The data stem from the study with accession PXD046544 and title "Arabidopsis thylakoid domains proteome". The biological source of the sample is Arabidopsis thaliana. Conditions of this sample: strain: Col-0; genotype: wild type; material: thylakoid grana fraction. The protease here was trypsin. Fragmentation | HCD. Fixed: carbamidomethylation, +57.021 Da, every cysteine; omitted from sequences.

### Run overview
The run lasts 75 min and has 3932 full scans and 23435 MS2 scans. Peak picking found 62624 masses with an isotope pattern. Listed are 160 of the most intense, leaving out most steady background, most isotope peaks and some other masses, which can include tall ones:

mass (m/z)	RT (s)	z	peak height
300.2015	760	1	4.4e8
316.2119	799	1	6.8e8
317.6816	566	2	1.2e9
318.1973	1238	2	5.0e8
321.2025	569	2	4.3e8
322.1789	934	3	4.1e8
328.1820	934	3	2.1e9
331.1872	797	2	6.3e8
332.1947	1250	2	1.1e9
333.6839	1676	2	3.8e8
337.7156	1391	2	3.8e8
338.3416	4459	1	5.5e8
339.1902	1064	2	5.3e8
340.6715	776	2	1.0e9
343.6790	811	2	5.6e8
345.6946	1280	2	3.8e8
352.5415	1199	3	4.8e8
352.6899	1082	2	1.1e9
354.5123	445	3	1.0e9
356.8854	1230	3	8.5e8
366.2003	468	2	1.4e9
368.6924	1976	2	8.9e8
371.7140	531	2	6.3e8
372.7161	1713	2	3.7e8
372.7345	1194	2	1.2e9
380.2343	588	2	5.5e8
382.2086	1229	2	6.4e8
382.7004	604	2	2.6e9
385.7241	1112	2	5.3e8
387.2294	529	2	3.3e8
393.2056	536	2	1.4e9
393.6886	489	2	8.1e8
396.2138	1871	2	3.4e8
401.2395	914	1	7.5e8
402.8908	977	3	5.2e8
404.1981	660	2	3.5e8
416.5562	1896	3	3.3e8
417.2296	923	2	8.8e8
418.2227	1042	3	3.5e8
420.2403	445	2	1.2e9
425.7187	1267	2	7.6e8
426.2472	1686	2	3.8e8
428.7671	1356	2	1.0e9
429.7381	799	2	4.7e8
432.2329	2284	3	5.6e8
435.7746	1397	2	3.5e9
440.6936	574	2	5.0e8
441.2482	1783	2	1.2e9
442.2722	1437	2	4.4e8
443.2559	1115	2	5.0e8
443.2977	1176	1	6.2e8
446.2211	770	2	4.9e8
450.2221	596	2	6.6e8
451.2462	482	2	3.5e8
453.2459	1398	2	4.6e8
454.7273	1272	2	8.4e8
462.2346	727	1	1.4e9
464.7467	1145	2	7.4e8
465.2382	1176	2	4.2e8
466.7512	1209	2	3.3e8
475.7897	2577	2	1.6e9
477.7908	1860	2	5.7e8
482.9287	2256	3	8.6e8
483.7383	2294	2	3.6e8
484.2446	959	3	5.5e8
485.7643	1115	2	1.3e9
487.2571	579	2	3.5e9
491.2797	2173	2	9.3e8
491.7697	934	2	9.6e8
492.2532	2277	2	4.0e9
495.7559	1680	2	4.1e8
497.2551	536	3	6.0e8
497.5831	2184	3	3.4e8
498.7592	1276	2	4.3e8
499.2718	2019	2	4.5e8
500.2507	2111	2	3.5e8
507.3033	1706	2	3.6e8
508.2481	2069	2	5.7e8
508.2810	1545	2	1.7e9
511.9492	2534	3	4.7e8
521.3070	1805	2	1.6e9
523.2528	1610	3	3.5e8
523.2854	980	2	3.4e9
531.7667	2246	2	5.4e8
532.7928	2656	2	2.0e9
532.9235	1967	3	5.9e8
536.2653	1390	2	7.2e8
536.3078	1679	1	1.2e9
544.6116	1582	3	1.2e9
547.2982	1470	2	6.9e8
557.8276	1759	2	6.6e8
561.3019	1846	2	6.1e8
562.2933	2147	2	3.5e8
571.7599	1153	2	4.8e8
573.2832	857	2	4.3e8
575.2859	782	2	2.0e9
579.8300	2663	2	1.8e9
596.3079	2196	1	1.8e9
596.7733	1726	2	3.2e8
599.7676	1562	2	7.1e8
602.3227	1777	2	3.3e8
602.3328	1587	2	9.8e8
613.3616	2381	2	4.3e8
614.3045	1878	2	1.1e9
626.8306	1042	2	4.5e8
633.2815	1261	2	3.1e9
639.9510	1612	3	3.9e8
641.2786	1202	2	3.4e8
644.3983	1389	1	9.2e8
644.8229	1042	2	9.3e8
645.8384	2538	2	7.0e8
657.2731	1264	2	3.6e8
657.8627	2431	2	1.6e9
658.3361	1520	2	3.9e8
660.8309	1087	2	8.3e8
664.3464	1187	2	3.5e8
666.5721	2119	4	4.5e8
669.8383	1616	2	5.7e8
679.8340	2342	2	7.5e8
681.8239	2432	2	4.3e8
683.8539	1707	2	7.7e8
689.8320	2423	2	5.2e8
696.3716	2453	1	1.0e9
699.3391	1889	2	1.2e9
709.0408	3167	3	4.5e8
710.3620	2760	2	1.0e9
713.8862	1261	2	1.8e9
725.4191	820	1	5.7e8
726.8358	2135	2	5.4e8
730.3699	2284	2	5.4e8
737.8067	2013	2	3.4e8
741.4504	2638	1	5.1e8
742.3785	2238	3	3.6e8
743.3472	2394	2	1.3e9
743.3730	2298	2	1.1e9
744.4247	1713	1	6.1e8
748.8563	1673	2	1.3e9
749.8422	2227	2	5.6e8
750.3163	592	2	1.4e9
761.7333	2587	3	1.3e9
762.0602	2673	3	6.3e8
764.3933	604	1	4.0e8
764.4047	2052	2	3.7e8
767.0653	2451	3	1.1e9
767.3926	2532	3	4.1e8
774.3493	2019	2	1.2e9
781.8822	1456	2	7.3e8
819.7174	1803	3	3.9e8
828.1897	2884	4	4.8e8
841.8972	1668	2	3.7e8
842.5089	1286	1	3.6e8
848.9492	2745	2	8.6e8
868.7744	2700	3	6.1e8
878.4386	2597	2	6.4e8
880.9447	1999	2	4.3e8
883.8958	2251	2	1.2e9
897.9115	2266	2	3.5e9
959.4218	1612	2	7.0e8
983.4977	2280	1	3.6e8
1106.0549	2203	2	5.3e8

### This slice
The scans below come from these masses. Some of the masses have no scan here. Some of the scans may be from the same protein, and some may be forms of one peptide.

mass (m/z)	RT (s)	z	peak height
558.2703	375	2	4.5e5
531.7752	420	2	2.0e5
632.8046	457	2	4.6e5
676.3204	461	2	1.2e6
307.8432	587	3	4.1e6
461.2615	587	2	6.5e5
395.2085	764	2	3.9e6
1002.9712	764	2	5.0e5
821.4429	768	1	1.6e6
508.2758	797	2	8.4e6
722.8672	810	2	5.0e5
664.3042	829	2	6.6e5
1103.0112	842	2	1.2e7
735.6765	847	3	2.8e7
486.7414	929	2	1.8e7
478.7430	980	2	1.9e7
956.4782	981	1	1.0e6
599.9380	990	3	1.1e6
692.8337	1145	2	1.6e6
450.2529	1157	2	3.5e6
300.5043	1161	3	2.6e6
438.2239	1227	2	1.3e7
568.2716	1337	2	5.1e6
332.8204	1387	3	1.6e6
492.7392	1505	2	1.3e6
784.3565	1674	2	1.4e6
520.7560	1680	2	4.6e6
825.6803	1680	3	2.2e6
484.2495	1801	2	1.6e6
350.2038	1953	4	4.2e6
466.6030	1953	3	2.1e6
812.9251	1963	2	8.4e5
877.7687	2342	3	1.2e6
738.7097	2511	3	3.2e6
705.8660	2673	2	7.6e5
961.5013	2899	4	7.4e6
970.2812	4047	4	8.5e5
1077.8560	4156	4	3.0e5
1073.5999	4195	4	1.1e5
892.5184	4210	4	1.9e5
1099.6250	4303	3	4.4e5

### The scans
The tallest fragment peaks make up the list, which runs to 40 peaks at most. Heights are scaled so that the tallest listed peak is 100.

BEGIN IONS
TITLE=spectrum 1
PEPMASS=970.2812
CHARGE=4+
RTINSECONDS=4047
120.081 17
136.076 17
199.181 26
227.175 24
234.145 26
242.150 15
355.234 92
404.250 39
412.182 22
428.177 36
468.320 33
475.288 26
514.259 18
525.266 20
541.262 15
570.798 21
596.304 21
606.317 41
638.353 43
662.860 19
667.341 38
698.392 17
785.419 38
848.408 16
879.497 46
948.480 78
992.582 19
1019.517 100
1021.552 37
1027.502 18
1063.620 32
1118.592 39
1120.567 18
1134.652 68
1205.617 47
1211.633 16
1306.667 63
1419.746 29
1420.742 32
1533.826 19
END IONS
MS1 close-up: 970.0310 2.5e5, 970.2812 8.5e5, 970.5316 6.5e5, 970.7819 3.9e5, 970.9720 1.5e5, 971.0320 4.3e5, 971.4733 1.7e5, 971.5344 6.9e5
Fragment annotation: 120.081 (immonium F) | 136.076 (immonium Y) | 199.181 (a2) | 227.175 (b2) | 234.145 (y2) | 242.150 (int(IQ)) | 355.234 (b3) | 404.250 (y4) | 412.182 (int(PQGE)) | 428.177 (int(PTND)) | 468.320 (b4) | 475.288 (y5) | 525.266 (int(PQGEL)) | 541.262 (int(PTNDI)) | 596.304 (int(PQGELA)) | 638.353 (y6) | 785.419 (y7) | 879.497 (b8) | 948.480 (y8) | 992.582 (b9) | 1019.517 (y9) | 1063.620 (b10) | 1118.592 (y10) | 1134.652 (b11) | 1205.617 (y11) | 1306.667 (y12) | 1419.746 (y13) | 1420.742 (y13+i)
Possible sequences:
  IIQLPQGELAAPTNDINTTVALALLTSVAYFYAGLSK as its M+1 isotope (prob. 0.98)
From: ATP synthase subunit a, chloroplastic (atpI, P56758)

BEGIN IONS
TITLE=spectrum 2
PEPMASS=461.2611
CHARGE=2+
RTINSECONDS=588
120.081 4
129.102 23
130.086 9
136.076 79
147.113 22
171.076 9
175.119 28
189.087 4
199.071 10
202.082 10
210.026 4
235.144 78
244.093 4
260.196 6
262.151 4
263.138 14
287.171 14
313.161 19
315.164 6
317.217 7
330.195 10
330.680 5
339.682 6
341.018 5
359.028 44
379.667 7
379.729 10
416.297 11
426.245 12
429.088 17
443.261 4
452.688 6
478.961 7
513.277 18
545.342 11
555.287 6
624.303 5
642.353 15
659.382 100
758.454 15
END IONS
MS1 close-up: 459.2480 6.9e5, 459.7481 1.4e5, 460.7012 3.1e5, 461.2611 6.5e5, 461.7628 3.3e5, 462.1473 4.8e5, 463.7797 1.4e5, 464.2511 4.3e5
Fragment annotation: 136.076 (immonium Y) | 175.119 (y1) | 235.144 (a2) | 244.093 (int(NE)) | 263.138 (b2) | 330.195 (y5^2) | 379.729 (y6^2) | 416.297 (y3) | 545.342 (y4) | 642.353 (y5-NH3) | 659.382 (y5) | 758.454 (y6)
Possible sequences:
  YVNEIKR (prob. 0.98)
From: Ycf3-interacting protein 1, chloroplastic (Y3IP1, Q9LU01)

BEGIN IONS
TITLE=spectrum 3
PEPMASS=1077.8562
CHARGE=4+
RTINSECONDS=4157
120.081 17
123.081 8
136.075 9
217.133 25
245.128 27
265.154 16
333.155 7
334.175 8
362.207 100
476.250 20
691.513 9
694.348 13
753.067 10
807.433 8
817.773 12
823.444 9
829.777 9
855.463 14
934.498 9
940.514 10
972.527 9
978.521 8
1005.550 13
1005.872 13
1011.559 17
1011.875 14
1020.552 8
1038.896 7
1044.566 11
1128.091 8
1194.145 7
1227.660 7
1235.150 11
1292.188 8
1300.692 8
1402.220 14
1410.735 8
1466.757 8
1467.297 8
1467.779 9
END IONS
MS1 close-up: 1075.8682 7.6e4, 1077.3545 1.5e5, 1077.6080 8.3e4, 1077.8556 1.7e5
Fragment annotation: 120.081 (immonium F) | 136.075 (immonium Y) | 265.154 (y2) | 333.155 (int(FAN)) | 334.175 (int(IYG)) | 362.207 (y3) | 476.250 (y4) | 694.348 (y6) | 807.433 (y7) | 940.514 (b26^3) | 1128.091 (b21-NH3^2) | 1235.150 (b23-NH3^2)
Possible sequences:
  QPEAEGKIRGTLLLSLAFM(ox)EALTIYGLVVALALLFANPFV as its M+3 isotope (prob. 0.50)
From: ATP synthase subunit c, chloroplastic (atpH, P56760), if the peptide is right

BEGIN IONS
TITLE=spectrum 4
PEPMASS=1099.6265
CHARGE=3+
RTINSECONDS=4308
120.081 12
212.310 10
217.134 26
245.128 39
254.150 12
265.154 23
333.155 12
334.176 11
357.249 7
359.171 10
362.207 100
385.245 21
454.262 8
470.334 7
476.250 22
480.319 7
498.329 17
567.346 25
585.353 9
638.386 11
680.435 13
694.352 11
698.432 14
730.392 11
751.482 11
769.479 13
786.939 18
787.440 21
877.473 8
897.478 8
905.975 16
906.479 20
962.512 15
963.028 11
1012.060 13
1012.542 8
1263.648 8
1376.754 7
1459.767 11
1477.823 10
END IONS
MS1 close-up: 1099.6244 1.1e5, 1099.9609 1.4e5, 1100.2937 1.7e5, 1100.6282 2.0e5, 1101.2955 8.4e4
Fragment annotation: 120.081 (immonium F) | 217.134 (int(PF-CO)) | 245.128 (int(PF)) | 254.150 (b3-H2O) | 265.154 (y2) | 333.155 (int(FAN)) | 334.176 (int(IYG)) | 357.249 (a4) | 359.171 (int(NPF)) | 362.207 (y3) | 385.245 (b4) | 470.334 (a5) | 476.250 (y4) | 480.319 (b5-H2O) | 498.329 (b5) | 567.346 (b6-H2O) | 585.353 (b6) | 680.435 (b7-H2O) | 694.352 (y6) | 698.432 (b7) | 751.482 (b8-H2O) | 769.479 (b8) | 1263.648 (b12) | 1376.754 (b13) | 1459.767 (b14-H2O) | 1477.823 (b14)
Possible sequences:
  GTLLLSLAFM(ox)EALTIYGLVVALALLFANPFV (prob. 0.90)
From: ATP synthase subunit c, chloroplastic (atpH, P56760)

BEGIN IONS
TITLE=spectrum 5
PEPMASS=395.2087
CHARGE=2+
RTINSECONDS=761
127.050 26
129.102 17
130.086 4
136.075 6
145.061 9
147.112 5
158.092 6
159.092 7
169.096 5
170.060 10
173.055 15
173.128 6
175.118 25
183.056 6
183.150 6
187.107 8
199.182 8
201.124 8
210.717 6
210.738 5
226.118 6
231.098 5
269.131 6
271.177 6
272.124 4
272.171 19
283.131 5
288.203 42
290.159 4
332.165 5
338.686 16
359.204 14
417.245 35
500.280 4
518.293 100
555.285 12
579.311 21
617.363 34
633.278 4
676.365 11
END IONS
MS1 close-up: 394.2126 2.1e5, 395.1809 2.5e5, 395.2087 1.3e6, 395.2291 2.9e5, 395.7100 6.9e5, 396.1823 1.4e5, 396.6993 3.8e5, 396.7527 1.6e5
Fragment annotation: 145.061 (a2) | 158.092 (y1-NH3) | 173.055 (b2) | 173.128 (int(VT-CO)) | 175.118 (y1) | 201.124 (int(VT)) | 231.098 (int(TE)) | 271.177 (y2-NH3) | 272.124 (b3) | 288.203 (y2) | 417.245 (y3) | 500.280 (y4-H2O) | 518.293 (y4) | 617.363 (y5)
Possible sequences:
  GDVTEIR (prob. 0.99)
From: Ycf3-interacting protein 1, chloroplastic (Y3IP1, Q9LU01)

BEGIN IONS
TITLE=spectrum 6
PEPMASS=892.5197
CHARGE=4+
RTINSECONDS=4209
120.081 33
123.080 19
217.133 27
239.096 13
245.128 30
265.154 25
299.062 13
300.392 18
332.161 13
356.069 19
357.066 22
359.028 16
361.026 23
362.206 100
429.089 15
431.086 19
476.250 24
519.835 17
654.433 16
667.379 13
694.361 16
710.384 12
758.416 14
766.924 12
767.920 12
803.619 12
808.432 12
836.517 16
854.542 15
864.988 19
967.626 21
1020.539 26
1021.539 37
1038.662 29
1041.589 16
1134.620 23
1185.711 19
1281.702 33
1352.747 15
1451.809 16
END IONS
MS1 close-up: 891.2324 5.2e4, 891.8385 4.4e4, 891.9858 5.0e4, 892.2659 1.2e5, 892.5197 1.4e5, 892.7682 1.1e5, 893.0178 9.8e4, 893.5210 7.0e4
Fragment annotation: 120.081 (immonium F) | 265.154 (y2) | 362.206 (y3) | 476.250 (y4) | 519.835 (b10^2) | 654.433 (b6) | 758.416 (b14-NH3^2) | 766.924 (b14^2) | 854.542 (b8) | 864.988 (b16-H2O^2) | 967.626 (b9) | 1038.662 (b10)
Possible sequences:
  IRGTLLLSLAFM(ox)EALTIYGLVVALALLFANPFV as its M+1 isotope (prob. 0.90)
From: ATP synthase subunit c, chloroplastic (atpH, P56760)

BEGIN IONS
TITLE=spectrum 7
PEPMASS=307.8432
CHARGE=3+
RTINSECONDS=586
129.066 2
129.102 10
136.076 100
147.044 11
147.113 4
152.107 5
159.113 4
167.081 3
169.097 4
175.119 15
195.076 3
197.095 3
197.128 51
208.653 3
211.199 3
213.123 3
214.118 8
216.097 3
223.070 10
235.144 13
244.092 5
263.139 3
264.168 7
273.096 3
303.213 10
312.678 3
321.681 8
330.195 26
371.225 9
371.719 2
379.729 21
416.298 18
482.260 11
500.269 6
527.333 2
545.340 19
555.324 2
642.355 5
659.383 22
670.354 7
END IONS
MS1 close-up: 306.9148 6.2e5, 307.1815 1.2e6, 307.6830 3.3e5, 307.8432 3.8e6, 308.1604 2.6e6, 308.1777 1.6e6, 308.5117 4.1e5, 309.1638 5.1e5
The same neutral mass as scan 2, at another charge and at about the same time. Recurring here: scan 2's b2, y1, y3, y4, y5, y5^2 and y6^2.
Fragment annotation: 136.076 (immonium Y) | 175.119 (y1) | 208.653 (y3^2) | 214.118 (int(VN)) | 216.097 (int(NE-CO)) | 235.144 (a2) | 244.092 (int(NE)) | 263.139 (b2) | 264.168 (y4-H2O^2) | 303.213 (y2) | 321.681 (y5-NH3^2) | 330.195 (y5^2) | 379.729 (y6^2) | 416.298 (y3) | 527.333 (y4-H2O) | 545.340 (y4) | 642.355 (y5-NH3) | 659.383 (y5)
Possible sequences:
  YVNEIKR (prob. 0.99)
From: Ycf3-interacting protein 1, chloroplastic (Y3IP1, Q9LU01)

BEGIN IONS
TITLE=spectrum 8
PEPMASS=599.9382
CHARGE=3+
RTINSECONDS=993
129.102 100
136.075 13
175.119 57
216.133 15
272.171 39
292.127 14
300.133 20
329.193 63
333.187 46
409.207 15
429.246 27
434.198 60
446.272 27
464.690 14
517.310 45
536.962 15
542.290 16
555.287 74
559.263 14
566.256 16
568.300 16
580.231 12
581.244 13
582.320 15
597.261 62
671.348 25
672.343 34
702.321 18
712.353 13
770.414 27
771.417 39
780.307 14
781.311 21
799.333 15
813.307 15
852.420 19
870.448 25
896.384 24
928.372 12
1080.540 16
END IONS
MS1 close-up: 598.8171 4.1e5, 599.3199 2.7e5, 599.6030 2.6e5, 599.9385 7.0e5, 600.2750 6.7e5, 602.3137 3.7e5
Fragment annotation: -
Possible sequences: unknown

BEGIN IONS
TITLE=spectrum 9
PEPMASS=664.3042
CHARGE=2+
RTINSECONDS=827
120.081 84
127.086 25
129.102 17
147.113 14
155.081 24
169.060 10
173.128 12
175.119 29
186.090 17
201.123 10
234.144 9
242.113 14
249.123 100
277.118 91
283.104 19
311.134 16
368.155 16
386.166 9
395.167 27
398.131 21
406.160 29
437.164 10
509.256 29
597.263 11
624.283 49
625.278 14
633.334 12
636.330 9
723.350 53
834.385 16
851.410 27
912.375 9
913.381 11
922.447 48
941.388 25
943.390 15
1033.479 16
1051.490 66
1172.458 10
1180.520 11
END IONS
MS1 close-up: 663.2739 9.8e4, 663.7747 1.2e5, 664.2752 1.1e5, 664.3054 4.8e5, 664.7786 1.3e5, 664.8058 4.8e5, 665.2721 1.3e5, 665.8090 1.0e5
Fragment annotation: 120.081 (immonium F) | 129.102 (y1-H2O) | 147.113 (y1) | 234.144 (y2) | 249.123 (a2) | 277.118 (b2) | 406.160 (b3) | 509.256 (y5) | 624.283 (y6) | 723.350 (y7) | 834.385 (y8-NH3) | 851.410 (y8) | 922.447 (y9) | 1033.479 (y10-H2O) | 1051.490 (y10)
Possible sequences:
  FEEAQVDSSTSK (prob. 0.99)
From: hypothetical protein (AT9943_LOCUS12074, A0A7G2ES44)

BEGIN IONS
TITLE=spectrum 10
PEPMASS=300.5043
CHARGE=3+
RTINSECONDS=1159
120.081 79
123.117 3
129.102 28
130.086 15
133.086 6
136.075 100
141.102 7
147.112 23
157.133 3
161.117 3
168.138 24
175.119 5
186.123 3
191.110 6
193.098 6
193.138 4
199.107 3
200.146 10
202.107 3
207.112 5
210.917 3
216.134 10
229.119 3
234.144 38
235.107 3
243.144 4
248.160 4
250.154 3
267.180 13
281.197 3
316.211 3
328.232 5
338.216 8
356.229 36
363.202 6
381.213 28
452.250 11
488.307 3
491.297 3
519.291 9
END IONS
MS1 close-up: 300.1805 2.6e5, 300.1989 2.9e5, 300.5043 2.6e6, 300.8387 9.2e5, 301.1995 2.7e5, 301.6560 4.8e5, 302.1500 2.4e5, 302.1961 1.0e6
Fragment annotation: 120.081 (immonium F) | 129.102 (y1-H2O) | 130.086 (y1-NH3) | 136.075 (immonium Y) | 141.102 (b3-H2O^2) | 147.112 (y1) | 186.123 (b2) | 191.110 (y3^2) | 207.112 (int(FS-CO)) | 216.134 (y2-H2O) | 234.144 (y2) | 235.107 (int(FS)) | 281.197 (b3-H2O) | 328.232 (a4) | 338.216 (b4-H2O) | 356.229 (b4) | 363.202 (y3-H2O) | 381.213 (y3) | 491.297 (a5) | 519.291 (b5)
Possible sequences:
  KGLGYFSK (prob. 0.98)
From: ATP synthase subunit a, chloroplastic (atpI, P56758)

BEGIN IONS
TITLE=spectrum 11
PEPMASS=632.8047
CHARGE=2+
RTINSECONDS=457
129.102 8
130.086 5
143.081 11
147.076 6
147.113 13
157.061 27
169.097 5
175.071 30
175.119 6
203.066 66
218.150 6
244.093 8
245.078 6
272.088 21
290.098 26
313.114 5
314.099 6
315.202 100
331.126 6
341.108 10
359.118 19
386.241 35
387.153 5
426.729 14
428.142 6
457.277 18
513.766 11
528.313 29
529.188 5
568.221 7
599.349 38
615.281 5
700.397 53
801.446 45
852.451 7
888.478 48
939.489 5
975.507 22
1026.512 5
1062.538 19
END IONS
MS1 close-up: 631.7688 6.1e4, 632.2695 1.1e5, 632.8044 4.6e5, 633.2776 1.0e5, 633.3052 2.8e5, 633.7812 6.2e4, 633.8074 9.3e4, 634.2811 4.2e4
Fragment annotation: 129.102 (y1-H2O) | 130.086 (y1-NH3) | 143.081 (int(AA)) | 147.113 (y1) | 169.097 (int(AP)) | 175.071 (a2) | 203.066 (b2) | 218.150 (y2) | 272.088 (b3-H2O) | 290.098 (b3) | 315.202 (y3) | 359.118 (b4-H2O) | 386.241 (y4) | 457.277 (y5) | 528.313 (y6) | 599.349 (y7) | 700.397 (y8) | 801.446 (y9) | 888.478 (y10) | 975.507 (y11) | 1062.538 (y12)
Possible sequences:
  SDSSSTTAAAAPAK (prob. 0.99)
From: Photosystem I reaction center subunit IV B, chloroplastic (PSAE2, Q9S714)

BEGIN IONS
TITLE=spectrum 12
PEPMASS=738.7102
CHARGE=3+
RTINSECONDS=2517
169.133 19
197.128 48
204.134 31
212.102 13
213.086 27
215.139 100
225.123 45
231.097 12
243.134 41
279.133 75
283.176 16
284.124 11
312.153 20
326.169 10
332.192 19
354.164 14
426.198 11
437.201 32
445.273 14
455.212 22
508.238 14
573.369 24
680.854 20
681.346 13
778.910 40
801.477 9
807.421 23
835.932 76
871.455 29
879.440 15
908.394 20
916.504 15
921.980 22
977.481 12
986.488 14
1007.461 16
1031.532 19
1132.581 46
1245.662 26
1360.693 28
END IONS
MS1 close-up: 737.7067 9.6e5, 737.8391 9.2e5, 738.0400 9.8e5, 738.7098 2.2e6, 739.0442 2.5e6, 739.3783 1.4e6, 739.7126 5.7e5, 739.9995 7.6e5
Fragment annotation: 169.133 (int(PV-CO)) | 197.128 (int(PV)) | 204.134 (y2) | 212.102 (int(GGP)) | 213.086 (int(ET-H2O)) | 215.139 (a2) | 225.123 (b2-H2O) | 231.097 (int(ET)) | 243.134 (b2) | 312.153 (int(PVD)) | 332.192 (y3) | 354.164 (b3-H2O) | 445.273 (y4) | 455.212 (b4-H2O) | 573.369 (y5) | 680.854 (y12^2) | 778.910 (y14^2) | 801.477 (y7) | 807.421 (y15^2) | 835.932 (y16^2) | 871.455 (y17^2) | 916.504 (y8) | 921.980 (y18^2) | 977.481 (y19-H2O^2) | 986.488 (y19^2) | 1031.532 (y9) | 1132.581 (y10) | 1245.662 (y11) | 1360.693 (y12)
Possible sequences:
  ELETAGGPVDLTDDLDKLQGK (prob. 0.99)
From: Plastid-lipid-associated protein 6, chloroplastic (PAP6, Q9LW57)

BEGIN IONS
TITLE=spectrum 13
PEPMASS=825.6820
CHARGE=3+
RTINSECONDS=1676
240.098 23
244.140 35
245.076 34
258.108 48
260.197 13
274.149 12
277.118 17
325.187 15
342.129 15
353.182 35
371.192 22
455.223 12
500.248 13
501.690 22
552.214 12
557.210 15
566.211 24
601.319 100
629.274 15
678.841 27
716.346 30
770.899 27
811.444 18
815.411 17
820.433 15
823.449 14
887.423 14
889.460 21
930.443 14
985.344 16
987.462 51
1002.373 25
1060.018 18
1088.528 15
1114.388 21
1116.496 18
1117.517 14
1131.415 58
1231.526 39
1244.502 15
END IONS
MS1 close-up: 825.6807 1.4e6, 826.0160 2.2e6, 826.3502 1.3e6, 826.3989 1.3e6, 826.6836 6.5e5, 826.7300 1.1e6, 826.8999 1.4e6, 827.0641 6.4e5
Fragment annotation: 245.076 (int(DE)) | 260.197 (y2) | 342.129 (int(DPE)) | 501.690 (b8^2) | 557.210 (b9-H2O^2) | 566.211 (b9^2) | 601.319 (y5) | 716.346 (y6) | 815.411 (y7) | 930.443 (y8) | 985.344 (b8-NH3) | 987.462 (y9) | 1002.373 (b8) | 1114.388 (b9-NH3) | 1116.496 (y10) | 1131.415 (b9) | 1231.526 (y11) | 1244.502 (b10)
Possible sequences:
  QNRDDEEDEIDEGDVDPEDLK (prob. 0.99)
From: Ycf3-interacting protein 1, chloroplastic (Y3IP1, Q9LU01)

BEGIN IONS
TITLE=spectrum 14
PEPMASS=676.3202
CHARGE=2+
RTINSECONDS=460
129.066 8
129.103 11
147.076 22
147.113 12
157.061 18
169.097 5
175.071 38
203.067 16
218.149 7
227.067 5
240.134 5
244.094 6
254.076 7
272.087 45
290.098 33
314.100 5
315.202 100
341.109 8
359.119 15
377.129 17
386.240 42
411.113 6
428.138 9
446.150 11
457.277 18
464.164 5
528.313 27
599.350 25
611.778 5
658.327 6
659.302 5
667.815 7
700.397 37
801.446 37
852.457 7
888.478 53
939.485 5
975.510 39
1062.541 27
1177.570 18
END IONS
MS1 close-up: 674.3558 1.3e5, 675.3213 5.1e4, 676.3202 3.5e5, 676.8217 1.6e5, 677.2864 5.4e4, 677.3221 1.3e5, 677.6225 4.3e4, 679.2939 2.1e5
Against scan 11, this peptide measures about 87.03 Da heavier. Recurring here: scan 11's y5, y6, y7, y8, y9, y10, y11 and y12. Moved by the same mass: that scan's b2 to 290.098 (b3 here), b3 to 377.129 (b4 here).
Fragment annotation: 129.103 (y1-H2O) | 147.076 (a2) | 147.113 (y1) | 157.061 (b2-H2O) | 169.097 (int(AP)) | 175.071 (b2) | 203.067 (int(SD)) | 218.149 (y2) | 240.134 (int(AAP)) | 272.087 (b3-H2O) | 290.098 (b3) | 315.202 (y3) | 359.119 (b4-H2O) | 377.129 (b4) | 386.240 (y4) | 446.150 (b5-H2O) | 457.277 (y5) | 464.164 (b5) | 528.313 (y6) | 599.350 (y7) | 700.397 (y8) | 801.446 (y9) | 888.478 (y10) | 975.510 (y11) | 1062.541 (y12) | 1177.570 (y13)
Possible sequences:
  SSDSSSTTAAAAPAK (prob. 0.99)
From: Photosystem I reaction center subunit IV B, chloroplastic (PSAE2, Q9S714)

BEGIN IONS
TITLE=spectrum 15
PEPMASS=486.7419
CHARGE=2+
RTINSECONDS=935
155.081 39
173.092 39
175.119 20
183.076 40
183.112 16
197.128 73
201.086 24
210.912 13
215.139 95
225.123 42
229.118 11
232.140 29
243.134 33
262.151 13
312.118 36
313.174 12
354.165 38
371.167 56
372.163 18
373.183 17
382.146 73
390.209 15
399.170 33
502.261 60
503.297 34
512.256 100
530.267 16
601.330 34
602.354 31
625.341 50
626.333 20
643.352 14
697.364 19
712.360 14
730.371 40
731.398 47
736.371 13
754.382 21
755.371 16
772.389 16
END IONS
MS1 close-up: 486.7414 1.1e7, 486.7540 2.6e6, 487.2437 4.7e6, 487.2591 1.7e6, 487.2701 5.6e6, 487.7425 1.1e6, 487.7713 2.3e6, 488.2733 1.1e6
Fragment annotation: 173.092 (a2) | 175.119 (y1) | 183.076 (b2-H2O) | 201.086 (b2) | 312.118 (b3-H2O) | 530.267 (y5) | 643.352 (y6) | 754.382 (y7-H2O) | 755.371 (y7-NH3) | 772.389 (y7)
Possible sequences:
  EAELQGGP(ox)R (prob. 0.70)
From: 1-phosphatidylinositol-3-phosphate 5-kinase FAB1B (FAB1B, Q9LUM0), if the peptide is right

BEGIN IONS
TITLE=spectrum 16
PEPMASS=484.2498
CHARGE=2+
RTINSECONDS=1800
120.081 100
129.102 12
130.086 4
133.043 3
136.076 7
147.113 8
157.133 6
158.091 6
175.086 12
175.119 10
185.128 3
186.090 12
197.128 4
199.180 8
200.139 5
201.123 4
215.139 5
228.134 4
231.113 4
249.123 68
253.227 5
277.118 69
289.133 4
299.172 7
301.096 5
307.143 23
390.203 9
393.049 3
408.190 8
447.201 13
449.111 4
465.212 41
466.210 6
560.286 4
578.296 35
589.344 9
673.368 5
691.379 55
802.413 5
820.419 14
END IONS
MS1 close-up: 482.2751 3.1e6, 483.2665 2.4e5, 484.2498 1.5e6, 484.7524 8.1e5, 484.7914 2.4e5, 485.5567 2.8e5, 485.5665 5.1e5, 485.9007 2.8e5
Fragment annotation: 120.081 (immonium F) | 129.102 (y1-H2O) | 130.086 (y1-NH3) | 133.043 (immonium C(cam)) | 147.113 (y1) | 249.123 (a2) | 277.118 (b2) | 289.133 (y2-H2O) | 307.143 (y2) | 390.203 (b3) | 408.190 (y3) | 447.201 (y4-H2O) | 465.212 (y4) | 560.286 (y5-H2O) | 578.296 (y5) | 673.368 (y6-H2O) | 691.379 (y6) | 802.413 (y7-H2O) | 820.419 (y7)
Possible sequences:
  FELLGTCK (prob. 0.99)
From: Plastid-lipid-associated protein 6, chloroplastic (PAP6, Q9LW57)

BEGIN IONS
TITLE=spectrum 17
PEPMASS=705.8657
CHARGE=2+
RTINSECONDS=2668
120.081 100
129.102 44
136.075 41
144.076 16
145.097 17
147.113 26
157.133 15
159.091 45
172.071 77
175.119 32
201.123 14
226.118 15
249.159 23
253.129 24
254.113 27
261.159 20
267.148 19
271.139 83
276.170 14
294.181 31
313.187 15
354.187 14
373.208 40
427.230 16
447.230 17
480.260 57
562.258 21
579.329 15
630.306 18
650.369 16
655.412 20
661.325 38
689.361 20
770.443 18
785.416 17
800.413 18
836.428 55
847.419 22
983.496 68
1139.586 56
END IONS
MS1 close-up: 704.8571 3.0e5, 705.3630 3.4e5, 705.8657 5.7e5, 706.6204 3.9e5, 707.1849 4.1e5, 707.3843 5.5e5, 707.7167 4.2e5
Fragment annotation: -
Possible sequences: not identified

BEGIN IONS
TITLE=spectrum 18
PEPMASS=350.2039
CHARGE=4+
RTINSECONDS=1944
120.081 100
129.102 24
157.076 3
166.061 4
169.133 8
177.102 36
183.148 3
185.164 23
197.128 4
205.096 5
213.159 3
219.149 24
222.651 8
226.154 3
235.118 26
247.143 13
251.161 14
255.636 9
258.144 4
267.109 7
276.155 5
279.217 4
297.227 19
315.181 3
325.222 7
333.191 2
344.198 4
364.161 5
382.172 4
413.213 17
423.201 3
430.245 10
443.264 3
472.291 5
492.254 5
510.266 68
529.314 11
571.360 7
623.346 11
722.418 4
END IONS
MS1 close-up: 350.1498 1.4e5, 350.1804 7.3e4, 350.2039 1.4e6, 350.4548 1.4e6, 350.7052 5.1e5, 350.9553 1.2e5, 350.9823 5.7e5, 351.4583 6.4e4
Fragment annotation: 120.081 (immonium F) | 129.102 (y1-H2O) | 169.133 (int(PV-CO)) | 177.102 (a2) | 185.164 (int(VI-CO)) | 197.128 (int(PV)) | 205.096 (b2) | 213.159 (int(VI)) | 219.149 (int(VF-CO)) | 226.154 (int(KP)) | 235.118 (int(PH)) | 247.143 (int(VF)) | 255.636 (y4^2) | 258.144 (y2-H2O) | 267.109 (int(HE)) | 276.155 (y2) | 315.181 (b3-H2O) | 325.222 (int(KPV)) | 333.191 (b3) | 344.198 (int(PVF)) | 364.161 (int(PHE)) | 413.213 (y3) | 430.245 (b4) | 443.264 (int(PVFV)) | 472.291 (int(FKPV)) | 492.254 (y4-H2O) | 510.266 (y4) | 529.314 (b5) | 623.346 (y5) | 722.418 (y6)
Possible sequences:
  GFKPVFVIPHEK (prob. 0.99)
From: Photosynthetic NDH subunit of subcomplex B 1, chloroplastic (PNSB1, Q9S9N6)

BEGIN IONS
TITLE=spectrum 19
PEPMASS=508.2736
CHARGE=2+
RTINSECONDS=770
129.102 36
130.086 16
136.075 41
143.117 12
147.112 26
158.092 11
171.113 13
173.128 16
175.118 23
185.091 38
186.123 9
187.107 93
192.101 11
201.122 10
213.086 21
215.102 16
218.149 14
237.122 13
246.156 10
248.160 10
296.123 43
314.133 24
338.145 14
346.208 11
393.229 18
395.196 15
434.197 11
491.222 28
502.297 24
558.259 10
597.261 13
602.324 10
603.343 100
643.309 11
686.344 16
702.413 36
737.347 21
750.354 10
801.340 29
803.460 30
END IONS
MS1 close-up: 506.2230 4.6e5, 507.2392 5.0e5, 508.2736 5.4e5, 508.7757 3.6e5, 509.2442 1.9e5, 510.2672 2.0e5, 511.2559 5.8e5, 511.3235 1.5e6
Fragment annotation: 129.102 (y1-H2O) | 130.086 (y1-NH3) | 147.112 (y1) | 185.091 (a2) | 201.122 (y2-NH3) | 213.086 (b2) | 218.149 (y2) | 296.123 (b3-H2O) | 314.133 (b3) | 346.208 (y3) | 393.229 (y8-H2O^2) | 395.196 (b4-H2O) | 502.297 (y5) | 603.343 (y6) | 702.413 (y7) | 803.460 (y8)
Possible sequences:
  DPTVTGVQAK (prob. 0.99)
From: Uncharacterized protein (AXX17_At1g22560, A0A178W2X9)

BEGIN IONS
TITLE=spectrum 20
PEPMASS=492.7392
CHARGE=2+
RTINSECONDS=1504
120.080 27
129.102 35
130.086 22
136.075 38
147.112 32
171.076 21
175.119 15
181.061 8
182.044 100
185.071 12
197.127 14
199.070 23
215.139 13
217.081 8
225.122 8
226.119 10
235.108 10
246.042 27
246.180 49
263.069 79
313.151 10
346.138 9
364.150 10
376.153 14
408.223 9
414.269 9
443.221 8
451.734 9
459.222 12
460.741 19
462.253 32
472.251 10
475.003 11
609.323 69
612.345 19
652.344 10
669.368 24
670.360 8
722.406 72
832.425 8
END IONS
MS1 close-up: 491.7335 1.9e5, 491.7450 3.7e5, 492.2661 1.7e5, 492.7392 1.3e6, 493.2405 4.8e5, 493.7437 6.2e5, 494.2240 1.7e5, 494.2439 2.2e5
Fragment annotation: 120.080 (immonium F) | 129.102 (y1-H2O) | 130.086 (y1-NH3) | 147.112 (y1) | 199.070 (b2-CH4SO) | 217.081 (int(SE)) | 235.108 (int(FS)) | 246.180 (y2) | 263.069 (b2) | 346.138 (int(FSE-H2O)) | 364.150 (int(FSE)) | 376.153 (b3) | 459.222 (b4-CH4SO) | 460.741 (precursor-CH4SO^2) | 462.253 (y4) | 609.323 (y5) | 722.406 (y6)
Possible sequences:
  DM(ox)IFSEVK (prob. 0.99)
From: Ycf3-interacting protein 1, chloroplastic (Y3IP1, Q9LU01)

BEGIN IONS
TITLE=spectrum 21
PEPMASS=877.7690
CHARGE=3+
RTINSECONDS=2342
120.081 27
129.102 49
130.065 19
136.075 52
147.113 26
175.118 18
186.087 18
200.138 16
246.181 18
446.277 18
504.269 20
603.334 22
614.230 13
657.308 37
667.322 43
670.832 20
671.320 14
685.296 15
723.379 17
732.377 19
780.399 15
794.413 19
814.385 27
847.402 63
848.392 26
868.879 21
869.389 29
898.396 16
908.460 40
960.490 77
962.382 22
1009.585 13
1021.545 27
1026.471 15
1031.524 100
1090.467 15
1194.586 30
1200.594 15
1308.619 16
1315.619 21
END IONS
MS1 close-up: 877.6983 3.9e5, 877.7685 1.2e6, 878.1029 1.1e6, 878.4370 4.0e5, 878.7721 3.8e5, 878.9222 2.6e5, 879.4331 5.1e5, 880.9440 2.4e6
Fragment annotation: 120.081 (immonium F) | 129.102 (y1-H2O) | 136.075 (immonium Y) | 147.113 (y1) | 186.087 (int(AN)) | 200.138 (int(AK)) | 246.181 (y2) | 446.277 (b4) | 504.269 (y4) | 603.334 (y5) | 723.379 (b6) | 732.377 (y6) | 794.413 (b7) | 847.402 (y7) | 908.460 (b8) | 960.490 (y8) | 1021.545 (b9) | 1031.524 (y9) | 1194.586 (y10) | 1308.619 (y11)
Possible sequences:
  FAKVNYANISTNNYALDEVEEVK (prob. 0.99)
From: Photosystem I reaction center subunit IV B, chloroplastic (PSAE2, Q9S714)

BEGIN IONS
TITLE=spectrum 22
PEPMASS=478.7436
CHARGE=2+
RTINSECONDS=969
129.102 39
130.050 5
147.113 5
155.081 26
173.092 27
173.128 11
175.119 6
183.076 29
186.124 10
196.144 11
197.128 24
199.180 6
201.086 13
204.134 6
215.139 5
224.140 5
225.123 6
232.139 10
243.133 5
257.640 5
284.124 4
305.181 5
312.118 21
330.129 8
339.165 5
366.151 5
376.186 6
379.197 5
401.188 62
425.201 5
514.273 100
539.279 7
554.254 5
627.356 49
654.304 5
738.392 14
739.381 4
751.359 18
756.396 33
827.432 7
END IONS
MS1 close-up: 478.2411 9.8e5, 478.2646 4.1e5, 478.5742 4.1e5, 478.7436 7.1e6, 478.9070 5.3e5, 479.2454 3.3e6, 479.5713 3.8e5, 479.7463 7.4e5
Fragment annotation: 155.081 (int(GP)) | 173.092 (a2) | 175.119 (y1) | 183.076 (b2-H2O) | 201.086 (b2) | 215.139 (int(EL-CO)) | 225.123 (int(EL-H2O)) | 243.133 (int(EL)) | 257.640 (y5^2) | 312.118 (b3-H2O) | 330.129 (b3) | 425.201 (b4-H2O) | 514.273 (y5) | 627.356 (y6) | 738.392 (y7-H2O) | 756.396 (y7) | 827.432 (y8)
Possible sequences:
  EAELQGGPR (prob. 0.99)
From: 1-phosphatidylinositol-3-phosphate 5-kinase FAB1B (FAB1B, Q9LUM0)

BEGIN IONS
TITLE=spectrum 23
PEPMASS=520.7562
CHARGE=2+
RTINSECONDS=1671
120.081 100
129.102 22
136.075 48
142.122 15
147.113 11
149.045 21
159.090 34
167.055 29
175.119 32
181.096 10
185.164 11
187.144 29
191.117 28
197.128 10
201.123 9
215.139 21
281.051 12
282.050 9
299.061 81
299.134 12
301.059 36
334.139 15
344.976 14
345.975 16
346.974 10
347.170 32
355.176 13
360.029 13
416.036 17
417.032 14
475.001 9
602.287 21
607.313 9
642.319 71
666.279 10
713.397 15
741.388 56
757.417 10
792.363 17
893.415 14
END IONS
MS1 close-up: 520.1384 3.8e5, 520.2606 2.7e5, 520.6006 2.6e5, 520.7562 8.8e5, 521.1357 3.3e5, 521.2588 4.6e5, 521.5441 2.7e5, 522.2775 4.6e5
Fragment annotation: -
Possible sequences: unknown

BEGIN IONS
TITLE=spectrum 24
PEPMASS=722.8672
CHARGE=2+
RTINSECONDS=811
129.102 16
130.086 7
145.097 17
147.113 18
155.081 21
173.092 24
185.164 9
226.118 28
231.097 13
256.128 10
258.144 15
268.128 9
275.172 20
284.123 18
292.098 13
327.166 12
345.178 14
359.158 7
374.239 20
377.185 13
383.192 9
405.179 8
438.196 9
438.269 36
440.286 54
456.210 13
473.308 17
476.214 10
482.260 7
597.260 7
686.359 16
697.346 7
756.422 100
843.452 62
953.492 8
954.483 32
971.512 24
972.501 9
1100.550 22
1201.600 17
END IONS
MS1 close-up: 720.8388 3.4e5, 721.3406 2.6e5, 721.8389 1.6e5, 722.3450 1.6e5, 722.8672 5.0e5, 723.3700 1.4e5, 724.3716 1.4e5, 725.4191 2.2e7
Fragment annotation: 129.102 (y1-H2O) | 130.086 (y1-NH3) | 145.097 (a2) | 147.113 (y1) | 155.081 (b2-H2O) | 173.092 (b2) | 226.118 (b3-H2O) | 231.097 (int(TE)) | 258.144 (y2-NH3) | 275.172 (y2) | 284.123 (int(PGE)) | 327.166 (b4-H2O) | 345.178 (b4) | 359.158 (int(TEQ)) | 374.239 (y3) | 383.192 (int(PGEV)) | 456.210 (b5-H2O) | 473.308 (y4) | 482.260 (int(PGEVV)) | 756.422 (y7) | 843.452 (y8) | 953.492 (y9-H2O) | 954.483 (y9-NH3) | 971.512 (y9) | 1100.550 (y10) | 1201.600 (y11)
Possible sequences:
  ATATEQSPGEVVQK (prob. 0.99)
From: 3-oxoacyl-[acyl-carrier-protein] reductase, chloroplastic (At1g24360, P33207)

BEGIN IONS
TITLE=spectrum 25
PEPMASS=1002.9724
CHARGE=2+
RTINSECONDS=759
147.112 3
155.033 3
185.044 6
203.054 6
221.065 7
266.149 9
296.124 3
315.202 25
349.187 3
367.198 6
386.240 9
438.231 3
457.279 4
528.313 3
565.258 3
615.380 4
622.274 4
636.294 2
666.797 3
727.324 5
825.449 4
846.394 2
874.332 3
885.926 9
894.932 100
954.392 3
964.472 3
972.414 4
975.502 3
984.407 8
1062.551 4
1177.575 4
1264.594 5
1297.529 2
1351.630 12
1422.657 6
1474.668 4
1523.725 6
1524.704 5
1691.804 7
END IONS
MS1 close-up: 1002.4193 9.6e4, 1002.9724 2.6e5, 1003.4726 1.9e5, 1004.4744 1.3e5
Compared with scan 14, this peptide measures about 653.30 Da heavier. Shared peaks include scan 14's y1, y3, y4, y5, y6, y11, y12 and y13.
Fragment annotation: 147.112 (y1) | 266.149 (int(PPA)) | 296.124 (b3-H2O) | 315.202 (y3) | 367.198 (int(TPPA)) | 386.240 (y4) | 438.231 (int(PPATA)) | 457.279 (y5) | 528.313 (y6) | 565.258 (b6-H2O) | 636.294 (b7-H2O) | 846.394 (y19^2) | 885.926 (y20-H2O^2) | 894.932 (y20^2) | 975.502 (y11) | 1062.551 (y12) | 1177.575 (y13) | 1264.594 (y14) | 1351.630 (y15) | 1422.657 (y16) | 1523.725 (y17) | 1691.804 (y19)
Possible sequences:
  DTPPATASSDSSSTTAAAAPAK (prob. 0.99)
From: Photosystem I reaction center subunit IV B, chloroplastic (PSAE2, Q9S714)

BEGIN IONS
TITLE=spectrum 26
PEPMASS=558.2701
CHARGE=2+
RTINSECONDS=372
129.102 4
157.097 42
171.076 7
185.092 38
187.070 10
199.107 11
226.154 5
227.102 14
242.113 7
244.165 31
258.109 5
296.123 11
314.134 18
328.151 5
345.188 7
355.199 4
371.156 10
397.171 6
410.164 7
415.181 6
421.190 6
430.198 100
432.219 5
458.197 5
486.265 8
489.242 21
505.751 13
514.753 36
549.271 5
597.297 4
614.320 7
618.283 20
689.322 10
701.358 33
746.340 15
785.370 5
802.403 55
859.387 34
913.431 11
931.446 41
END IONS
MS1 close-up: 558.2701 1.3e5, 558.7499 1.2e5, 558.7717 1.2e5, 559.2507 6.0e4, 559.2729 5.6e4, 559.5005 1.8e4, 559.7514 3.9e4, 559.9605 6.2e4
Fragment annotation: 129.102 (y1-H2O) | 157.097 (a2) | 185.092 (b2) | 199.107 (int(PE-CO)) | 226.154 (y2-H2O) | 227.102 (int(PE)) | 244.165 (y2) | 296.123 (b3-H2O) | 314.134 (b3) | 328.151 (int(PET)) | 355.199 (y3-NH3) | 397.171 (b4-H2O) | 415.181 (b4) | 458.197 (int(SQNQ)) | 486.265 (y4) | 505.751 (y9-H2O^2) | 514.753 (y9^2) | 597.297 (y5-NH3) | 614.320 (y5) | 701.358 (y6) | 785.370 (y7-NH3) | 802.403 (y7) | 913.431 (y8-H2O) | 931.446 (y8)
Possible sequences:
  SPETSQNQPK (prob. 0.99)
From: Inorganic phosphate transporter 2-1, chloroplastic (PHT2-1, Q38954)

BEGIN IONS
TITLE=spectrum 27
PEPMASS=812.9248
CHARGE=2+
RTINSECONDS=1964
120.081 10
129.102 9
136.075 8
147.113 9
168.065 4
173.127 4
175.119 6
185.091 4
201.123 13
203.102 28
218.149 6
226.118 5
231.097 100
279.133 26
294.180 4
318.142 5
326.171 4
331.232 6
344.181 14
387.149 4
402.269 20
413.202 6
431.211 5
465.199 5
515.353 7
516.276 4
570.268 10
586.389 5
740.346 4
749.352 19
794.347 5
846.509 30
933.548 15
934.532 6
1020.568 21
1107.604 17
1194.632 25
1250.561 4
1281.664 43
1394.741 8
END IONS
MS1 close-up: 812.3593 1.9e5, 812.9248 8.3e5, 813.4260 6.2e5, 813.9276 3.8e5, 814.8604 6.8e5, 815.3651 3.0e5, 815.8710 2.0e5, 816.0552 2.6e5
Fragment annotation: 129.102 (y1-H2O) | 136.075 (immonium Y) | 147.113 (y1) | 185.091 (int(SP)) | 201.123 (y2-NH3) | 203.102 (a2) | 218.149 (y2) | 231.097 (b2) | 326.171 (b3-H2O) | 331.232 (y3) | 344.181 (b3) | 402.269 (y4) | 413.202 (b4-H2O) | 431.211 (b4) | 515.353 (y5) | 516.276 (int(PYAIA)) | 586.389 (y6) | 846.509 (y8) | 1020.568 (y10) | 1107.604 (y11) | 1194.632 (y12) | 1281.664 (y13) | 1394.741 (y14)
Possible sequences:
  TEISSSSSPYAIALAK (prob. 0.99)
From: Thiol-disulfide oxidoreductase LTO1 (LTO1, Q8L540)

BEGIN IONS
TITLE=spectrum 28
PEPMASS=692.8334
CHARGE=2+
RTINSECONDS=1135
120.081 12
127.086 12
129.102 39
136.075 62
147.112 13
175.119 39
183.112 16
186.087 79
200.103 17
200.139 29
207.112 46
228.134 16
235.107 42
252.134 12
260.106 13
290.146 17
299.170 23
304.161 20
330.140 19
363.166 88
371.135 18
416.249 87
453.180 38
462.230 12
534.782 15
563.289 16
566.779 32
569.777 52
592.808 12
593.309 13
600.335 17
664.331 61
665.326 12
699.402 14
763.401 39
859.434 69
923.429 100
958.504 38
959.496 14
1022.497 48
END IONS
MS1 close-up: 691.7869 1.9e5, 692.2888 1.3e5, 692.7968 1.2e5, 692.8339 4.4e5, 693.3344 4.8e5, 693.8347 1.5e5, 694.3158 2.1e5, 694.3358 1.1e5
Fragment annotation: 129.102 (y1-H2O) | 136.075 (immonium Y) | 147.112 (y1) | 200.103 (int(AQ)) | 200.139 (y2-H2O) | 207.112 (a2) | 228.134 (int(QV)) | 235.107 (b2) | 260.106 (int(VC)) | 299.170 (int(AQV)) | 363.166 (b3) | 416.249 (y4) | 462.230 (b4) | 563.289 (y5) | 566.779 (y10-H2O^2) | 600.335 (y6-CH4SO) | 664.331 (y6) | 699.402 (y7-CH4SO) | 763.401 (y7) | 859.434 (y8-CH4SO) | 923.429 (y8) | 958.504 (y9-CH4SO) | 1022.497 (y9)
Possible sequences:
  YAQVCVTM(ox)PTAK (prob. 0.99)
From: Photosystem II 5 kDa protein, chloroplastic (PSBT, Q39195)

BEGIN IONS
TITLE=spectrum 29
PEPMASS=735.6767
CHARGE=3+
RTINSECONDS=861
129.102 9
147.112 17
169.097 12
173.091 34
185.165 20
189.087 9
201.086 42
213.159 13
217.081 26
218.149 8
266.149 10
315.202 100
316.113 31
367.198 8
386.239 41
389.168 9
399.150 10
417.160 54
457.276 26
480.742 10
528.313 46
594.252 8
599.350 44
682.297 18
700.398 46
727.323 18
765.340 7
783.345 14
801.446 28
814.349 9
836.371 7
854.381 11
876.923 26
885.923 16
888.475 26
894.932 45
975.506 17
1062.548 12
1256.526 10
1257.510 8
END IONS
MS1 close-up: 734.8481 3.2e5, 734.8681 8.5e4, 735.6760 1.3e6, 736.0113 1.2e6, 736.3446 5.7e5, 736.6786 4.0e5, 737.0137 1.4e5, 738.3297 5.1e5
Against scan 25, this peptide measures about 200.08 Da heavier. Recurring here: scan 25's y1, y3, y4, y5, y6, y11, y12 and y20^2.
Fragment annotation: 129.102 (y1-H2O) | 147.112 (y1) | 169.097 (int(PA)) | 173.091 (a2) | 189.087 (int(ST)) | 201.086 (b2) | 217.081 (int(DT)) | 218.149 (y2) | 266.149 (int(PPA)) | 315.202 (y3) | 316.113 (b3) | 367.198 (int(TPPA)) | 386.239 (y4) | 389.168 (a4) | 399.150 (b4-H2O) | 417.160 (b4) | 457.276 (y5) | 528.313 (y6) | 599.350 (y7) | 682.297 (b7) | 700.398 (y8) | 765.340 (b8-H2O) | 783.345 (b8) | 801.446 (y9) | 836.371 (b9-H2O) | 854.381 (b9) | 885.923 (y20-H2O^2) | 888.475 (y10) | 894.932 (y20^2) | 975.506 (y11) | 1062.548 (y12)
Possible sequences:
  AEDTPPATASSDSSSTTAAAAPAK (prob. 0.99)
From: Photosystem I reaction center subunit IV B, chloroplastic (PSAE2, Q9S714)

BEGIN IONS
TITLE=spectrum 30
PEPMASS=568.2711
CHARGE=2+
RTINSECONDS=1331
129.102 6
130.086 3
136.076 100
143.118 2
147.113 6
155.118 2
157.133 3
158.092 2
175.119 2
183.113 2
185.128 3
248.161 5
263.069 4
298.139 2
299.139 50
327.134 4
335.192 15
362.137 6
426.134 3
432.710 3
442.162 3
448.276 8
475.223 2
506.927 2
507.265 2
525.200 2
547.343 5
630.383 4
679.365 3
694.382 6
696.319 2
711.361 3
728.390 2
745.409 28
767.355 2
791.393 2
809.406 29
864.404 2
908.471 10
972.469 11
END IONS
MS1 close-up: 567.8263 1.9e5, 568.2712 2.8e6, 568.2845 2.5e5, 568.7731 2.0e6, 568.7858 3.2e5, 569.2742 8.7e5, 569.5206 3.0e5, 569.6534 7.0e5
Fragment annotation: 129.102 (y1-H2O) | 130.086 (y1-NH3) | 136.076 (immonium Y) | 147.113 (y1) | 248.161 (y2) | 263.069 (int(DM(ox))) | 299.139 (a2) | 327.134 (b2) | 335.192 (y3) | 362.137 (int(DM(ox)V)) | 426.134 (int(YDM(ox))) | 442.162 (b3) | 448.276 (y4) | 475.223 (int(DM(ox)VL)) | 525.200 (b4-CH4SO) | 547.343 (y5) | 630.383 (y6-CH4SO) | 694.382 (y6) | 745.409 (y7-CH4SO) | 791.393 (y7-H2O) | 809.406 (y7) | 908.471 (y8-CH4SO) | 972.469 (y8)
Possible sequences:
  YYDM(ox)VLSTK (prob. 0.99)
From: Photosynthetic NDH subunit of subcomplex B 1, chloroplastic (PNSB1, Q9S9N6)

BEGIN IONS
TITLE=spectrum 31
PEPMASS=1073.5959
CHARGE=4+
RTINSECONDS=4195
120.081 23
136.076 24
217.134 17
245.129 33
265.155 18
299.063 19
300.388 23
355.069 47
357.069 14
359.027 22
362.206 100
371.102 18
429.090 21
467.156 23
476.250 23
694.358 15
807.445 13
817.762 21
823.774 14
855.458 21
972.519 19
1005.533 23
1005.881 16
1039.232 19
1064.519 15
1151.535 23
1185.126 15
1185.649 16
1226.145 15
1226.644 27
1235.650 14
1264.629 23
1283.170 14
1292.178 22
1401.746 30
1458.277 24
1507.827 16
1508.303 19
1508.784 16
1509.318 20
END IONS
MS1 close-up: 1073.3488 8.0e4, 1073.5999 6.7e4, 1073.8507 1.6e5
Fragment annotation: 120.081 (immonium F) | 136.076 (immonium Y) | 265.155 (y2) | 362.206 (y3) | 476.250 (y4) | 694.358 (y6) | 807.445 (y7) | 1039.232 (b29^3) | 1185.649 (b22^2) | 1264.629 (b12-NH3) | 1507.827 (b14)
Possible sequences:
  Q(deam)PEAEGKIRGTLLLSLAFMEALTIYGLVVALALLFANPFV as its M+1 isotope (prob. 0.25)
  QPEAEGKIRGTLLLSLAFMEALTIYGLVVALALLFANPFV as its M+2 isotope (prob. 0.25)
  QPEAEGKIRGTLLLSLAFMEALTIYGLVVALALLFAN(deam)PFV as its M+1 isotope (prob. 0.05)
The extra dalton could be deamidation or an isotope peak.
From: ATP synthase subunit c, chloroplastic (atpH, P56760), if the peptide is right

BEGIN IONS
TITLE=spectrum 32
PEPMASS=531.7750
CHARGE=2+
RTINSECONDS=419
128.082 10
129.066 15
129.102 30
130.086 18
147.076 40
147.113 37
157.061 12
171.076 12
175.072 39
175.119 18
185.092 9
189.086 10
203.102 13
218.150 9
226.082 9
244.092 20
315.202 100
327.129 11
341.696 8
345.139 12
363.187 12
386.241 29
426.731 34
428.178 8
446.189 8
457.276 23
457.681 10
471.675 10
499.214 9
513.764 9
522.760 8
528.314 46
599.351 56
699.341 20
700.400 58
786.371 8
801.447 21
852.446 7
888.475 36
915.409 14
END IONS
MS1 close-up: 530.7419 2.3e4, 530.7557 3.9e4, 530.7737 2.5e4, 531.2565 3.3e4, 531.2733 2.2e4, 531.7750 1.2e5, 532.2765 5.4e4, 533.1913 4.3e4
Relative to scan 11, the neutral mass is about 202.06 Da lighter. Shared peaks include that scan's y3, y4, y5, y6, y7, y8, y9 and y10.
Fragment annotation: 129.102 (y1-H2O) | 130.086 (y1-NH3) | 147.076 (a2) | 147.113 (y1) | 157.061 (b2-H2O) | 171.076 (int(ST-H2O)) | 175.072 (b2) | 185.092 (int(TT-H2O)) | 189.086 (int(ST)) | 203.102 (int(TT)) | 218.150 (y2) | 244.092 (b3-H2O) | 315.202 (y3) | 341.696 (y8-H2O^2) | 345.139 (b4-H2O) | 386.241 (y4) | 446.189 (b5-H2O) | 457.276 (y5) | 528.314 (y6) | 599.351 (y7) | 700.400 (y8) | 801.447 (y9) | 888.475 (y10)
Possible sequences:
  SSSTTAAAAPAK (prob. 0.99)
From: Photosystem I reaction center subunit IV B, chloroplastic (PSAE2, Q9S714)

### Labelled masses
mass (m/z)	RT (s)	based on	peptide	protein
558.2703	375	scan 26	SPETSQNQPK	PHT2-1
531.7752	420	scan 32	SSSTTAAAAPAK	PSAE2
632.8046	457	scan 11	SDSSSTTAAAAPAK	PSAE2
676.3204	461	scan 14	SSDSSSTTAAAAPAK	PSAE2
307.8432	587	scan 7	YVNEIKR	Y3IP1
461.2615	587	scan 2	YVNEIKR	Y3IP1
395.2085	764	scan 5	GDVTEIR	Y3IP1
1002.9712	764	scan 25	DTPPATASSDSSSTTAAAAPAK	PSAE2
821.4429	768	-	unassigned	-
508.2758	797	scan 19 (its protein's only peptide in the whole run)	DPTVTGVQAK	Uncharacterized protein (A0A178W2X9) (rests on one peptide)
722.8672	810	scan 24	ATATEQSPGEVVQK	At1g24360
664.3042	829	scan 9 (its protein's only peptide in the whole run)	FEEAQVDSSTSK	hypothetical protein (A0A7G2ES44) (rests on one peptide)
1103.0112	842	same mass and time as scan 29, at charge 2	AEDTPPATASSDSSSTTAAAAPAK	PSAE2
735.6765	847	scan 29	AEDTPPATASSDSSSTTAAAAPAK	PSAE2
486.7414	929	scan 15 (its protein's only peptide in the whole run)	EAELQGGP(ox)R (uncertain)	FAB1B, if the peptide is right (rests on one peptide)
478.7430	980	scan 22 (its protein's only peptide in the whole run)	EAELQGGPR	FAB1B (rests on one peptide)
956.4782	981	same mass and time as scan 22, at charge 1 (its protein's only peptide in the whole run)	EAELQGGPR	FAB1B (rests on one peptide)
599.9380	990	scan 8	unassigned	-
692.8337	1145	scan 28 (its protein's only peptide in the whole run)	YAQVCVTM(ox)PTAK	PSBT (rests on one peptide)
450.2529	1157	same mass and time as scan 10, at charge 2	KGLGYFSK	atpI
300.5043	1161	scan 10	KGLGYFSK	atpI
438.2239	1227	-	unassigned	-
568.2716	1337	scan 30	YYDM(ox)VLSTK	PNSB1
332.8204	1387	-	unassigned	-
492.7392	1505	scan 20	DM(ox)IFSEVK	Y3IP1
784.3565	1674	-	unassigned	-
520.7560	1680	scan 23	unassigned	-
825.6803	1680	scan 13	QNRDDEEDEIDEGDVDPEDLK	Y3IP1
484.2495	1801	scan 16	FELLGTCK	PAP6
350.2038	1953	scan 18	GFKPVFVIPHEK	PNSB1
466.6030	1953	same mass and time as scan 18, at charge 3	GFKPVFVIPHEK	PNSB1
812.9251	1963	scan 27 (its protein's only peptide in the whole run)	TEISSSSSPYAIALAK	LTO1 (rests on one peptide)
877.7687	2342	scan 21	FAKVNYANISTNNYALDEVEEVK	PSAE2
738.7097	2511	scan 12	ELETAGGPVDLTDDLDKLQGK	PAP6
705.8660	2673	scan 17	unassigned	-
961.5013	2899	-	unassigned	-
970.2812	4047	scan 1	IIQLPQGELAAPTNDINTTVALALLTSVAYFYAGLSK as its M+1 isotope	atpI
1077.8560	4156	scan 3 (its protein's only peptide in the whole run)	QPEAEGKIRGTLLLSLAFM(ox)EALTIYGLVVALALLFANPFV as its M+3 isotope (uncertain)	atpH, if the peptide is right (rests on one peptide)
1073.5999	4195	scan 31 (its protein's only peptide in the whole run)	Q(deam)PEAEGKIRGTLLLSLAFMEALTIYGLVVALALLFANPFV as its M+1 isotope (only a guess)	atpH, if the peptide is right (rests on one peptide)
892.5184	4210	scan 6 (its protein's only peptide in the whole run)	IRGTLLLSLAFM(ox)EALTIYGLVVALALLFANPFV as its M+1 isotope	atpH (rests on one peptide)
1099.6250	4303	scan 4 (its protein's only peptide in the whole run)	GTLLLSLAFM(ox)EALTIYGLVVALALLFANPFV	atpH (rests on one peptide)

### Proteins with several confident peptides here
- Scans 1 and 10: 2 peptides of ATP synthase subunit a, chloroplastic (atpI, P56758). These scans cover residues 121-165 of its 249 residues.
- Scans 2, 5, 7, 13 and 20: 4 peptides of Ycf3-interacting protein 1, chloroplastic (Y3IP1, Q9LU01). These scans cover residues 67-73, 88-115 and 125-132 of its 280 residues.
- Scans 4 and 6: 2 peptides of ATP synthase subunit c, chloroplastic (atpH, P56760). These scans cover residues 49-81 of its 81 residues. Scans 3 and 31 may belong here too.
- Scans 11, 14, 21, 25, 29 and 32: 6 peptides of Photosystem I reaction center subunit IV B, chloroplastic (PSAE2, Q9S714). These scans cover residues 48-71 and 123-145 of its 145 residues.
- Scans 12 and 16: 2 peptides of Plastid-lipid-associated protein 6, chloroplastic (PAP6, Q9LW57). These scans cover residues 118-138 and 210-217 of its 284 residues.
- Scans 18 and 30: 2 peptides of Photosynthetic NDH subunit of subcomplex B 1, chloroplastic (PNSB1, Q9S9N6). These scans cover residues 195-203 and 343-354 of its 461 residues.